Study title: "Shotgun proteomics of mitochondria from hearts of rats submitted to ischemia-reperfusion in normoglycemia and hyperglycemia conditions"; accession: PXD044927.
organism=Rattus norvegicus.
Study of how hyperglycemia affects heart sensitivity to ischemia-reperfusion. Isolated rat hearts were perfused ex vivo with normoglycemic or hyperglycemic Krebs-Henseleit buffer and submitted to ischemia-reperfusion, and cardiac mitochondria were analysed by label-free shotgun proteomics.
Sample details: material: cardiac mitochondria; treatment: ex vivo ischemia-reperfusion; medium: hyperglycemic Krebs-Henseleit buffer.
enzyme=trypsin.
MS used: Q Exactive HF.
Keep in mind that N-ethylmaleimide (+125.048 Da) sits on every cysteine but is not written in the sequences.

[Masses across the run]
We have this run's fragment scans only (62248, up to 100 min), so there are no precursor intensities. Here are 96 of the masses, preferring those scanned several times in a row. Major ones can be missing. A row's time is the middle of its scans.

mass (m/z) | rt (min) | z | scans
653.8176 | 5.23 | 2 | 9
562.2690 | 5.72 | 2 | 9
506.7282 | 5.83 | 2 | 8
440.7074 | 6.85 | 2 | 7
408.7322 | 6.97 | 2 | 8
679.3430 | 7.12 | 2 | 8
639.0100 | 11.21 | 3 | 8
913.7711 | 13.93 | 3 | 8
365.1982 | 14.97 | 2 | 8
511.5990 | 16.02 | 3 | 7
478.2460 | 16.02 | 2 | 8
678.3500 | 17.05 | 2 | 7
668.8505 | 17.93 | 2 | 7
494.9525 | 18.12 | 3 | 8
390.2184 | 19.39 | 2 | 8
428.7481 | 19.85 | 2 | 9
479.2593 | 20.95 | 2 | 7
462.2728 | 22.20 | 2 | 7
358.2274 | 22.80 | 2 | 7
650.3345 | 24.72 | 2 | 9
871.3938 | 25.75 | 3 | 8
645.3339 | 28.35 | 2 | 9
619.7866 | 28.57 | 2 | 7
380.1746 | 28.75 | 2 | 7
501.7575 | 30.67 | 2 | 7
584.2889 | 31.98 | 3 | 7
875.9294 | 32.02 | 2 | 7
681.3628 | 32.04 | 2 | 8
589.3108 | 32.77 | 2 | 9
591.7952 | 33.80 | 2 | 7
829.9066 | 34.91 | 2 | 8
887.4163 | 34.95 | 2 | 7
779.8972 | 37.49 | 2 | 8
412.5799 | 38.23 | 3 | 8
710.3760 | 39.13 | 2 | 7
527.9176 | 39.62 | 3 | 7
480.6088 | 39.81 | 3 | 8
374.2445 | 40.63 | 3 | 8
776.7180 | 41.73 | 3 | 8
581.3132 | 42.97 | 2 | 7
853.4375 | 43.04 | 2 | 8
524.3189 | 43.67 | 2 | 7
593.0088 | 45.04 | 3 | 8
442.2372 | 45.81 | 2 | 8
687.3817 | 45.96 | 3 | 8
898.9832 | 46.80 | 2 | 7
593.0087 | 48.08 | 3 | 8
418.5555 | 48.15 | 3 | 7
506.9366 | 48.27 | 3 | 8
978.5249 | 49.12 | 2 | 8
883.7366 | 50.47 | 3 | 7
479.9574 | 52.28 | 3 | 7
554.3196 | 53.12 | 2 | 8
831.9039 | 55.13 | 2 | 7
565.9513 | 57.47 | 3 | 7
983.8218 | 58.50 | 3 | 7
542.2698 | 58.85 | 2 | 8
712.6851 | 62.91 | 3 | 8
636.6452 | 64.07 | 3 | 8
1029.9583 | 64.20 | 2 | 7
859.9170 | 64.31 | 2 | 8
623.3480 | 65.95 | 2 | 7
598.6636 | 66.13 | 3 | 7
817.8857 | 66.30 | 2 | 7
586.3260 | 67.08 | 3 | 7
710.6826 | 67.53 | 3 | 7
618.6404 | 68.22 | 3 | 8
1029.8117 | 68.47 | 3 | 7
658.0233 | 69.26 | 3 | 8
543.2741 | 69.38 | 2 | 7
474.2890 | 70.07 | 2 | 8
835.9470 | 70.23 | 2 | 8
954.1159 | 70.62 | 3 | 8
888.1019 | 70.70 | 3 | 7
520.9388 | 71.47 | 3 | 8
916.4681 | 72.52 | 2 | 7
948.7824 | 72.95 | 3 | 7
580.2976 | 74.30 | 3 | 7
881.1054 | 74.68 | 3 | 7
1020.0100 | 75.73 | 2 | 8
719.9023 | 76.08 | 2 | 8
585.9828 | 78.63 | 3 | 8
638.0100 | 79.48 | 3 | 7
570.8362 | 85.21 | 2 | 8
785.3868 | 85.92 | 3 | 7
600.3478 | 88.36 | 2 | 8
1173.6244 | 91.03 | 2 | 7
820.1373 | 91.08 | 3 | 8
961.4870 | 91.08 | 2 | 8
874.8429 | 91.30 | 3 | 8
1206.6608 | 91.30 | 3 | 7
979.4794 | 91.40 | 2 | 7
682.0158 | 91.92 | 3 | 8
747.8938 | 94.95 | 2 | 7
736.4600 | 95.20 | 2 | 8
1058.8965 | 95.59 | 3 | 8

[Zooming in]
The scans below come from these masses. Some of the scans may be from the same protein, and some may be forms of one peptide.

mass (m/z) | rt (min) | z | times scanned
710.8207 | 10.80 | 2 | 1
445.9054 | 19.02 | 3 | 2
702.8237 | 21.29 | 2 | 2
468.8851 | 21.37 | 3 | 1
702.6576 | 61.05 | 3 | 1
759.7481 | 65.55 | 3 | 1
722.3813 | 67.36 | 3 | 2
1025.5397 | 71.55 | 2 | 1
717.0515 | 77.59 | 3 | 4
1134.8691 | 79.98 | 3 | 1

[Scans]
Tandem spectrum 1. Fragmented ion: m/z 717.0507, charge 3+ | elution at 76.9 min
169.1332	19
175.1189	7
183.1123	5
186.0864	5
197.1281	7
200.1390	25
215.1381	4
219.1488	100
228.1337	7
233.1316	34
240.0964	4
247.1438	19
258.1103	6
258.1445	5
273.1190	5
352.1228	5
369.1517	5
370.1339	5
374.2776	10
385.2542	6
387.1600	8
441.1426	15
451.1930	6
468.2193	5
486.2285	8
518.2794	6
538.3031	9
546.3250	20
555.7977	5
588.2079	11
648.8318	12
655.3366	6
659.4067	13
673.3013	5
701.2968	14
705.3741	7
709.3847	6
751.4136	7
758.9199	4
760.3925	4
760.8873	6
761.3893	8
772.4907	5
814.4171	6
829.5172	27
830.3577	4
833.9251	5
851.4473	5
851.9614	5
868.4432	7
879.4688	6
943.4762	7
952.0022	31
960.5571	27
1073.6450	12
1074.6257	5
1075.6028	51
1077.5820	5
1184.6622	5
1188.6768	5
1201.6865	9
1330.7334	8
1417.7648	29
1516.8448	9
Peptide: FVGGSGQVSEQIMGLLGDKVK - 0.99
Source protein: Amine oxidase [flavin-containing] A (Maoa, P21396)
Assigned peaks: int(GQ) at 186.09; int(QV-CO) at 200.14; a2 at 219.15; int(QV) at 228.13; int(EQ-H2O) at 240.10; b2 at 247.14; int(EQ) at 258.11; int(SGQ) at 273.12; y3 at 374.28; y5 at 546.33; y6 at 659.41; y13²⁺ at 709.38; y14²⁺ at 758.92; y7 at 772.49; y8 at 829.52; y16²⁺ at 851.45; b19-H2O²⁺ at 943.48; y19²⁺ at 952.00; y9 at 960.56; y10 at 1073.65; y11-NH3 at 1184.66; y11 at 1201.69; y12 at 1330.73; y13 at 1417.76; y14 at 1516.84

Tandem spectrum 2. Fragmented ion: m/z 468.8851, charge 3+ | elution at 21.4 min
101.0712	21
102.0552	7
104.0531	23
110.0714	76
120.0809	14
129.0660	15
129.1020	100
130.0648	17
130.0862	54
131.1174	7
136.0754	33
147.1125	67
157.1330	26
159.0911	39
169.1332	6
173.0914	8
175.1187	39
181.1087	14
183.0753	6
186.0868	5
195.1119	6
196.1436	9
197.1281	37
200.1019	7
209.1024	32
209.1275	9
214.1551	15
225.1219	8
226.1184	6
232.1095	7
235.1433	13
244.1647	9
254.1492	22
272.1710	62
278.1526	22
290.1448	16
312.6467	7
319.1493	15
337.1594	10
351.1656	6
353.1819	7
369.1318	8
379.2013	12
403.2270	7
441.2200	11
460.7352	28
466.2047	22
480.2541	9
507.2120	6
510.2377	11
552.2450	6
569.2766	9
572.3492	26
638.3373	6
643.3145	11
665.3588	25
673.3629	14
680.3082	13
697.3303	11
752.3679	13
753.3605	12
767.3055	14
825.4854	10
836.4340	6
Peptide: HAQEWDKMTMK - 0.99
Source protein: Amine oxidase [flavin-containing] A (Maoa, P21396)
Assigned peaks: immonium Q at 101.07; immonium E at 102.06; immonium M at 104.05; immonium H at 110.07; y1-H2O at 129.10; y1-NH3 at 130.09; y1 at 147.11; immonium W at 159.09; a2 at 181.11; b2 at 209.10; y2 at 278.15; b3-H2O at 319.15; b3 at 337.16; y3 at 379.20; b4 at 466.20; y4 at 510.24; y5 at 638.34; y6 at 753.36; b6 at 767.31

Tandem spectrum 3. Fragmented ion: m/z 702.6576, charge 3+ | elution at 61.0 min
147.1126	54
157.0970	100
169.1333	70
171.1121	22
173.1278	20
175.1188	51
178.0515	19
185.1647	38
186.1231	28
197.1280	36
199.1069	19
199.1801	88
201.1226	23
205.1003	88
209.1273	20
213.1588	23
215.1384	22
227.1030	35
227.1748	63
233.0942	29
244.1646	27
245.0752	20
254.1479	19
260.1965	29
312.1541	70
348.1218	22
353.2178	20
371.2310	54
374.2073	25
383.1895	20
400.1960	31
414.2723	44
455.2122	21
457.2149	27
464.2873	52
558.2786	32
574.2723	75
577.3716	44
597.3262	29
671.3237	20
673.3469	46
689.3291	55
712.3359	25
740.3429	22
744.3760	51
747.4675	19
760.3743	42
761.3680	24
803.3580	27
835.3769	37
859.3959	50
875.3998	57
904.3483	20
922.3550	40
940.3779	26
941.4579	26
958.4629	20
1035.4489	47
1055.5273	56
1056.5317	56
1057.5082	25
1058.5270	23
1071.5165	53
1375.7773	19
Peptide: TMDEMGKEIPVDAPW(diox)QAR - 0.85 / something else - 0.15
Source protein: Amine oxidase [flavin-containing] A (Maoa, P21396)
Assigned peaks: y1 at 175.12; a2 at 205.10; b2 at 233.09; int(PVD) at 312.15; b3 at 348.12; y3 at 374.21; int(PVDA) at 383.19; y4-H2O at 574.27; y5 at 689.33; y6 at 760.37; y7 at 875.40; b8-H2O at 904.35; b8 at 922.36; b9 at 1035.45; y9 at 1071.52

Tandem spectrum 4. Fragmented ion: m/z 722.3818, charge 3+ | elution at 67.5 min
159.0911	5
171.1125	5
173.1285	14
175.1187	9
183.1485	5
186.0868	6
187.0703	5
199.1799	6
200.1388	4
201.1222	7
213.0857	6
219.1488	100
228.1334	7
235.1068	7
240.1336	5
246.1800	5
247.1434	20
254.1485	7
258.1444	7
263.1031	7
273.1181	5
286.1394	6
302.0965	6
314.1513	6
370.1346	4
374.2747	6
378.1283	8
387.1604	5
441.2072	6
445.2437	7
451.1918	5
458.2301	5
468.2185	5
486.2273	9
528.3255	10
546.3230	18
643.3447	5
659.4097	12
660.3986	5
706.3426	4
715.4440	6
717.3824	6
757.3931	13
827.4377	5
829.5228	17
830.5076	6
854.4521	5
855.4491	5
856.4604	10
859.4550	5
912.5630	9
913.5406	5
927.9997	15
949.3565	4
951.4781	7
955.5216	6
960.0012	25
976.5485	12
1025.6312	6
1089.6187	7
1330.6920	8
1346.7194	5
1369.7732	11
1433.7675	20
Relative to scan 1, the neutral mass is about 15.99 Da heavier. Recurring here: scan 1's b2, y3, y5, y6 and y8. Moved by the same mass, divided by the ion's charge: that scan's y9 to 976.55, y10 to 1089.62, y12 to 1346.72, y13 to 1433.77, y13²⁺ to 717.38.
Peptide: FVGGSGQVSEQIM(ox)GLLGDKVK - 0.99
Source protein: Amine oxidase [flavin-containing] A (Maoa, P21396)
Assigned peaks: int(GL) at 171.11; int(GQ) at 186.09; int(QV-CO) at 200.14; a2 at 219.15; int(QV) at 228.13; y2 at 246.18; b2 at 247.14; int(SGQ) at 273.12; int(LGD) at 286.14; y3 at 374.27; y5 at 546.32; y6 at 659.41; y13²⁺ at 717.38; y8 at 829.52; y16²⁺ at 859.46; y19-CH4SO²⁺ at 928.00; b19-H2O²⁺ at 951.48; y19²⁺ at 960.00; y9 at 976.55; y10-CH4SO at 1025.63; y10 at 1089.62; y12 at 1346.72; y13-CH4SO at 1369.77; y13 at 1433.77

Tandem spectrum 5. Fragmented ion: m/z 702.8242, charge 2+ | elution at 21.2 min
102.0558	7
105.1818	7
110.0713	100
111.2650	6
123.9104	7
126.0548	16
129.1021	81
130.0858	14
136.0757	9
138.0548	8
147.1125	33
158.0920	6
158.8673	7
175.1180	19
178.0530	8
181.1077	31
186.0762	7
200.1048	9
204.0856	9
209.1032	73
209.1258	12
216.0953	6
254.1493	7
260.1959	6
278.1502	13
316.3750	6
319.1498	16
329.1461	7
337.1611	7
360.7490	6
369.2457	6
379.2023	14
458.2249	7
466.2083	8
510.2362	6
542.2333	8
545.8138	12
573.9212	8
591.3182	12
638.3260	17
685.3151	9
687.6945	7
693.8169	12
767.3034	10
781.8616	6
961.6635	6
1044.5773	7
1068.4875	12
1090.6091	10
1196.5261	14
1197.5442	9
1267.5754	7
The same neutral mass as scan 2, at another charge and at about the same time. Recurring here: scan 2's b3, b4, b6, y1, y2, y3, y4 and y5.
Peptide: HAQEWDKMTMK - 0.99
Source protein: Amine oxidase [flavin-containing] A (Maoa, P21396)
Assigned peaks: immonium E at 102.06; immonium H at 110.07; y1-H2O at 129.10; y1-NH3 at 130.09; y1 at 147.11; a2 at 181.11; b2 at 209.10; y2 at 278.15; b3-H2O at 319.15; int(AQE) at 329.15; b3 at 337.16; y3 at 379.20; b4 at 466.21; y4 at 510.24; y5 at 638.33; prec-H2O²⁺ at 693.82; b6 at 767.30; y8 at 1068.49; y9 at 1196.53; y10 at 1267.58

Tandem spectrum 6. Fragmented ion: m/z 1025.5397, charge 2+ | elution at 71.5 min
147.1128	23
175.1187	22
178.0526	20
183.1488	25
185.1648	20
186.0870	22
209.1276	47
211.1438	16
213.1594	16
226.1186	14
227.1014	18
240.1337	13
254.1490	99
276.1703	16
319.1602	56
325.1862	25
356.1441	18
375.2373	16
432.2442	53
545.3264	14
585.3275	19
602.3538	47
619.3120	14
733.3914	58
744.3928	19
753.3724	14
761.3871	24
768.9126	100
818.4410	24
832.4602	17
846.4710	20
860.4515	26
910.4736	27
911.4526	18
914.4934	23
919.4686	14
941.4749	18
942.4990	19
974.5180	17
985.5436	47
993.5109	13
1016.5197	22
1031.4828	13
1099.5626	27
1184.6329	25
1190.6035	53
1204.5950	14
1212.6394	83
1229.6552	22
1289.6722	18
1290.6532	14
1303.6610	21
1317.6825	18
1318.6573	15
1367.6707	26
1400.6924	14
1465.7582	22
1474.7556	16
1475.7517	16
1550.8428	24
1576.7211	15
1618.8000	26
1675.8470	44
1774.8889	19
Peptide: KFVGGSGQVSEQIMGLLGDK - 0.99
Source protein: Amine oxidase [flavin-containing] A (Maoa, P21396)
Assigned peaks: y1 at 147.11; b2 at 276.17; y3 at 319.16; b3 at 375.24; y4 at 432.24; y5 at 545.33; y6-NH3 at 585.33; y6 at 602.35; y7 at 733.39; b15²⁺ at 753.37; b8 at 761.39; a9 at 832.46; y8 at 846.47; b9 at 860.45; y9 at 974.52; prec-H2O²⁺ at 1016.52; y11 at 1190.60; b12 at 1204.60; y12 at 1289.67; b13 at 1317.68; y13-NH3 at 1400.69; y14 at 1474.76; y14+i at 1475.75; b16 at 1618.80; y17 at 1675.85; y18 at 1774.89

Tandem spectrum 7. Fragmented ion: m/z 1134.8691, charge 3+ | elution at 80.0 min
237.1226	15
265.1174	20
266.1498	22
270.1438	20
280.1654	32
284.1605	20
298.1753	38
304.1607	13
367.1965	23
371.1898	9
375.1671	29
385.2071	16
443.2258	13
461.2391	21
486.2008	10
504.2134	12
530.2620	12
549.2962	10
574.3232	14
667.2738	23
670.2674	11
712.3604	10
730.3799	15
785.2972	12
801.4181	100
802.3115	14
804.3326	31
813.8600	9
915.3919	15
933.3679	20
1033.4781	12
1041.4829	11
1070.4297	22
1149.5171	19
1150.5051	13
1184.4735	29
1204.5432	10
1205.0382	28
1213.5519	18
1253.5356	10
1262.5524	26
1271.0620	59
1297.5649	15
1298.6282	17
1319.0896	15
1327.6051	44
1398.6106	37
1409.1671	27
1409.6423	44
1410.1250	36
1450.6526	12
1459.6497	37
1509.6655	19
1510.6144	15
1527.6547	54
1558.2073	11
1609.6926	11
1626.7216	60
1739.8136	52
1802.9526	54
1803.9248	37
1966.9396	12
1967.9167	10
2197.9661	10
Peptide: LSSPVTYIDQTDDNIIVETLNHEHYECK isolated at M+1 - 0.99
Source protein: Amine oxidase [flavin-containing] A (Maoa, P21396)
Assigned peaks: int(TY-CO) at 237.12; int(TY) at 265.12; int(SPV-H2O) at 266.15; b3-H2O at 270.14; int(PVT-H2O) at 280.17; int(SPV) at 284.16; int(PVT) at 298.18; b4-H2O at 367.20; int(SSPV) at 371.19; y2 at 375.17; b4 at 385.21; int(PVTY) at 461.24; y3-H2O at 486.20; y3 at 504.21; int(PVTYI) at 574.32; y4 at 667.27; b7-H2O at 730.38; y5 at 804.33; y12²⁺ at 813.86; y6 at 933.37; y16²⁺ at 1041.48; y7 at 1070.43; y18²⁺ at 1149.52; y8 at 1184.47; y19-H2O²⁺ at 1204.54; y19-NH3²⁺ at 1205.04; y19²⁺ at 1213.55; y20-NH3²⁺ at 1262.55; y20²⁺ at 1271.06; y9 at 1297.56; y21-NH3²⁺ at 1319.09; y21²⁺ at 1327.61; y10 at 1398.61; y23-H2O²⁺ at 1450.65; y23²⁺ at 1459.65; y11-H2O at 1509.67; y11-NH3 at 1510.61; y11 at 1527.65; y12-NH3 at 1609.69; y12 at 1626.72; y13 at 1739.81; y15 at 1966.94

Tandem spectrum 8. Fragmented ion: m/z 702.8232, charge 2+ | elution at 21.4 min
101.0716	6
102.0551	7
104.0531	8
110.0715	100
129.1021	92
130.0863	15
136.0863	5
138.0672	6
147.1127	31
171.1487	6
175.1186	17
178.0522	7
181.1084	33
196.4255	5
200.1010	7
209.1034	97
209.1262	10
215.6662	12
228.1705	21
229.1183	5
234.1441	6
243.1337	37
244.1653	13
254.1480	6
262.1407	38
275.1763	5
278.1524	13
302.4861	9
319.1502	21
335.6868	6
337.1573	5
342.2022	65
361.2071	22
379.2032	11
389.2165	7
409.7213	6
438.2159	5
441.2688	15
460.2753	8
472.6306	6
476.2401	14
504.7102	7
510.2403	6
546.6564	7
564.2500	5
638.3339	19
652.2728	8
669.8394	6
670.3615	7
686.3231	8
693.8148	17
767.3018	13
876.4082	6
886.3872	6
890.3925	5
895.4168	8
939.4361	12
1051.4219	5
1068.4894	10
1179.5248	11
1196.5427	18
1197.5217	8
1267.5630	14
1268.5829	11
The same neutral mass as scan 2, at another charge and at about the same time. The peaks in common include scan 2's b2, b3, b6, y1, y2, y3, y4 and y5.
Peptide: HAQEWDKMTMK - 0.99
Source protein: Amine oxidase [flavin-containing] A (Maoa, P21396)
Assigned peaks: immonium Q at 101.07; immonium E at 102.06; immonium M at 104.05; immonium H at 110.07; y1-H2O at 129.10; y1-NH3 at 130.09; y1 at 147.11; a2 at 181.11; int(AQ) at 200.10; b2 at 209.10; y2 at 278.15; b3-H2O at 319.15; b3 at 337.16; y3 at 379.20; y4 at 510.24; b9²⁺ at 564.25; y5 at 638.33; b5 at 652.27; prec-H2O²⁺ at 693.81; b6 at 767.30; b7 at 895.42; y7 at 939.44; y8 at 1068.49; y9-NH3 at 1179.52; y9 at 1196.54; y10 at 1267.56

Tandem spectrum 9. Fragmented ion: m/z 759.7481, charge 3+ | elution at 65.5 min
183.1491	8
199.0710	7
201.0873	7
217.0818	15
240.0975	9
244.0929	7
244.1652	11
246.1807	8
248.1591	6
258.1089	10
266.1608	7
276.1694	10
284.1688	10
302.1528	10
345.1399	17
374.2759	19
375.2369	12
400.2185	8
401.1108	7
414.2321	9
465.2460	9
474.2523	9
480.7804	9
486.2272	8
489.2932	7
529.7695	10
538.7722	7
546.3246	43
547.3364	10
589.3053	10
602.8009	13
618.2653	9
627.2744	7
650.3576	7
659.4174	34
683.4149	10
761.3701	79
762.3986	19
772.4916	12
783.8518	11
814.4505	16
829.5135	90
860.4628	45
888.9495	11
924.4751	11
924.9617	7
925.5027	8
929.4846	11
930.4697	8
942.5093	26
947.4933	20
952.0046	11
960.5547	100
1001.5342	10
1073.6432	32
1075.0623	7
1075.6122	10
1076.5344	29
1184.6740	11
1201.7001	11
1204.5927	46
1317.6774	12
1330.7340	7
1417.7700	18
Compared with scan 1, this peptide measures about 128.09 Da heavier. Shared peaks include that scan's y7, y8, y9, y10, y11, y12, y13 and y19²⁺. Moved by the same mass: scan 1's b2 to 375.24 (b3 here).
Peptide: KFVGGSGQVSEQIMGLLGDKVK - 0.99
Source protein: Amine oxidase [flavin-containing] A (Maoa, P21396)
Assigned peaks: int(SE-H2O) at 199.07; int(SE) at 217.08; int(EQ-H2O) at 240.10; y2 at 246.18; int(EQ) at 258.11; b2 at 276.17; int(IMG) at 302.15; int(SEQ) at 345.14; y3 at 374.28; b3 at 375.24; int(GDKV) at 400.22; int(LGDK) at 414.23; b10-H2O²⁺ at 465.25; b10²⁺ at 474.25; y9²⁺ at 480.78; b11-H2O²⁺ at 529.77; b11²⁺ at 538.77; y5 at 546.32; b12²⁺ at 602.80; y7 at 772.49; y8 at 829.51; b9 at 860.46; b10-H2O at 929.48; b10-NH3 at 930.47; b10 at 947.49; y19²⁺ at 952.00; y9 at 960.55; y20²⁺ at 1001.53; y10 at 1073.64; y21²⁺ at 1075.06; b11 at 1076.53; y11-NH3 at 1184.67; y11 at 1201.70; b12 at 1204.59; b13 at 1317.68; y12 at 1330.73; y13 at 1417.77

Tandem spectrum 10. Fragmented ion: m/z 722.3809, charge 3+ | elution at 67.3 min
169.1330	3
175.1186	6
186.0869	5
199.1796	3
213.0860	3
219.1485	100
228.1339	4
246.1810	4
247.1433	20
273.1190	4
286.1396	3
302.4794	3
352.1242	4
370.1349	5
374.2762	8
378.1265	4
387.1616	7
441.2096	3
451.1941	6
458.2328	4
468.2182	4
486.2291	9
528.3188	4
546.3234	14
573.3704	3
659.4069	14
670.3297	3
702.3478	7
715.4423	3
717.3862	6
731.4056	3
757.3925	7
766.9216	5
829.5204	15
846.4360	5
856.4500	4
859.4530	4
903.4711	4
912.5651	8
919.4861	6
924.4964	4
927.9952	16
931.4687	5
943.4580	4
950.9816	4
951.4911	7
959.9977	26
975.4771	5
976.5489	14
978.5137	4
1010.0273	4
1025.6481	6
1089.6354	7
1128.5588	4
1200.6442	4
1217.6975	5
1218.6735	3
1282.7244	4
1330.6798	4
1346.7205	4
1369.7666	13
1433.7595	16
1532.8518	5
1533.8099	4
Same precursor as scan 4 and at about the same time. Shared peaks include that scan's y8, y9, y10, y12, y13, y13²⁺, y16²⁺ and y19²⁺.
Peptide: FVGGSGQVSEQIM(ox)GLLGDKVK - 0.99
Source protein: Amine oxidase [flavin-containing] A (Maoa, P21396)
Assigned peaks: int(GQ) at 186.09; a2 at 219.15; int(QV) at 228.13; y2 at 246.18; b2 at 247.14; int(SGQ) at 273.12; int(LGD) at 286.14; y3 at 374.28; y5-H2O at 528.32; y5 at 546.32; y6 at 659.41; y13²⁺ at 717.39; y14²⁺ at 766.92; y8 at 829.52; y16²⁺ at 859.45; y19-CH4SO²⁺ at 928.00; y19-H2O²⁺ at 950.98; y19-H2O²⁺+i at 951.49; y19²⁺ at 960.00; y9 at 976.55; b20²⁺ at 1010.03; y10 at 1089.64; y11 at 1217.70; y12 at 1346.72; y13-CH4SO at 1369.77; y13 at 1433.76; y14 at 1532.85

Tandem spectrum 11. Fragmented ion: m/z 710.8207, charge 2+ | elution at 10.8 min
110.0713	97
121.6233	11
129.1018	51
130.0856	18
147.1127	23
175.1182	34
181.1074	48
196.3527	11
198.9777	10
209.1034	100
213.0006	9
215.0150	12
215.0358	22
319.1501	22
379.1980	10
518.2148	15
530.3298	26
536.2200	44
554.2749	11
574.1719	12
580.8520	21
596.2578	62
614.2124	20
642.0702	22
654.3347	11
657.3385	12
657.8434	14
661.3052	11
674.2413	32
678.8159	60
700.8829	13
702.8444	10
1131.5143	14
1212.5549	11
Compared with scan 5, the neutral mass is about 15.99 Da heavier. Shared peaks include scan 5's b2, y1 and y3. Shifted by that mass: scan 5's y5 to 654.33.
Peptide: HAQEWDKM(ox)TMK - 0.80 / HAQEWDKMTM(ox)K - 0.05
The peaks do not settle the modification site.
Source protein: Amine oxidase [flavin-containing] A (Maoa, P21396)
Assigned peaks (first sequence): immonium H at 110.07; y1-H2O at 129.10; y1-NH3 at 130.09; y1 at 147.11; a2 at 181.11; b2 at 209.10; b3-H2O at 319.15; y3 at 379.20; y5 at 654.33; y9 at 1212.55

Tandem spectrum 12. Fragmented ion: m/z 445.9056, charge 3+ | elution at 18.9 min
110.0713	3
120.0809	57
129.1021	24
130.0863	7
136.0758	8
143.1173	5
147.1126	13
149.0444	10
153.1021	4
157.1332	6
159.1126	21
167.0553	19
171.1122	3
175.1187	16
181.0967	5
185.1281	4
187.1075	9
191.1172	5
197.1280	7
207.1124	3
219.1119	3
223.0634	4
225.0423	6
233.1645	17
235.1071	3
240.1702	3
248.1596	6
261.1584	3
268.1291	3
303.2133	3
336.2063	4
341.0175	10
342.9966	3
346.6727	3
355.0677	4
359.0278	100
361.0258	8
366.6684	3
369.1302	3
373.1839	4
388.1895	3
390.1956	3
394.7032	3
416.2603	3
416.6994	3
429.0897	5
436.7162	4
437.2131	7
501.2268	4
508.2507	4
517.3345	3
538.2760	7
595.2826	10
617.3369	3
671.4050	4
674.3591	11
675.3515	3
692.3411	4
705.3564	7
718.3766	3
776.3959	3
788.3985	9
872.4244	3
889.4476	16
Peptide: IFSVTNGGQERK - 0.99
Source protein: Amine oxidase [flavin-containing] A (Maoa, P21396)
Assigned peaks: immonium F at 120.08; y1-H2O at 129.10; y1-NH3 at 130.09; y1 at 147.11; a2 at 233.16; b2 at 261.16; y2 at 303.21; y7²⁺ at 394.70; y8-NH3²⁺ at 436.72; y10²⁺ at 538.28; y5 at 617.34; y6 at 674.36; b8 at 776.40; y7 at 788.40; y8-NH3 at 872.42; y8 at 889.45

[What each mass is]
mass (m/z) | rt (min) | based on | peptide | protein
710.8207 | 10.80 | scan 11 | HAQEWDKM(ox)TMK (site uncertain) | Maoa
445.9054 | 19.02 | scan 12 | IFSVTNGGQERK | Maoa
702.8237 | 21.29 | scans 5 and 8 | HAQEWDKMTMK | Maoa
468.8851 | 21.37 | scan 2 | HAQEWDKMTMK | Maoa
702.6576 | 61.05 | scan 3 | TMDEMGKEIPVDAPW(diox)QAR | Maoa
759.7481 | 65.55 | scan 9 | KFVGGSGQVSEQIMGLLGDKVK | Maoa
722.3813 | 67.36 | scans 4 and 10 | FVGGSGQVSEQIM(ox)GLLGDKVK | Maoa
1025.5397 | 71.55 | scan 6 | KFVGGSGQVSEQIMGLLGDK | Maoa
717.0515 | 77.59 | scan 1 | FVGGSGQVSEQIMGLLGDKVK | Maoa
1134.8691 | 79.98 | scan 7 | LSSPVTYIDQTDDNIIVETLNHEHYECK isolated at M+1 | Maoa

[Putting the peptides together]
- Scans 1, 2, 3, 4, 5, 6, 7, 8, 9, 10, 11 and 12: 7 peptides of Amine oxidase [flavin-containing] A (Maoa, P21396). These scans cover residues 130-158 and 207-267 of its 526 residues.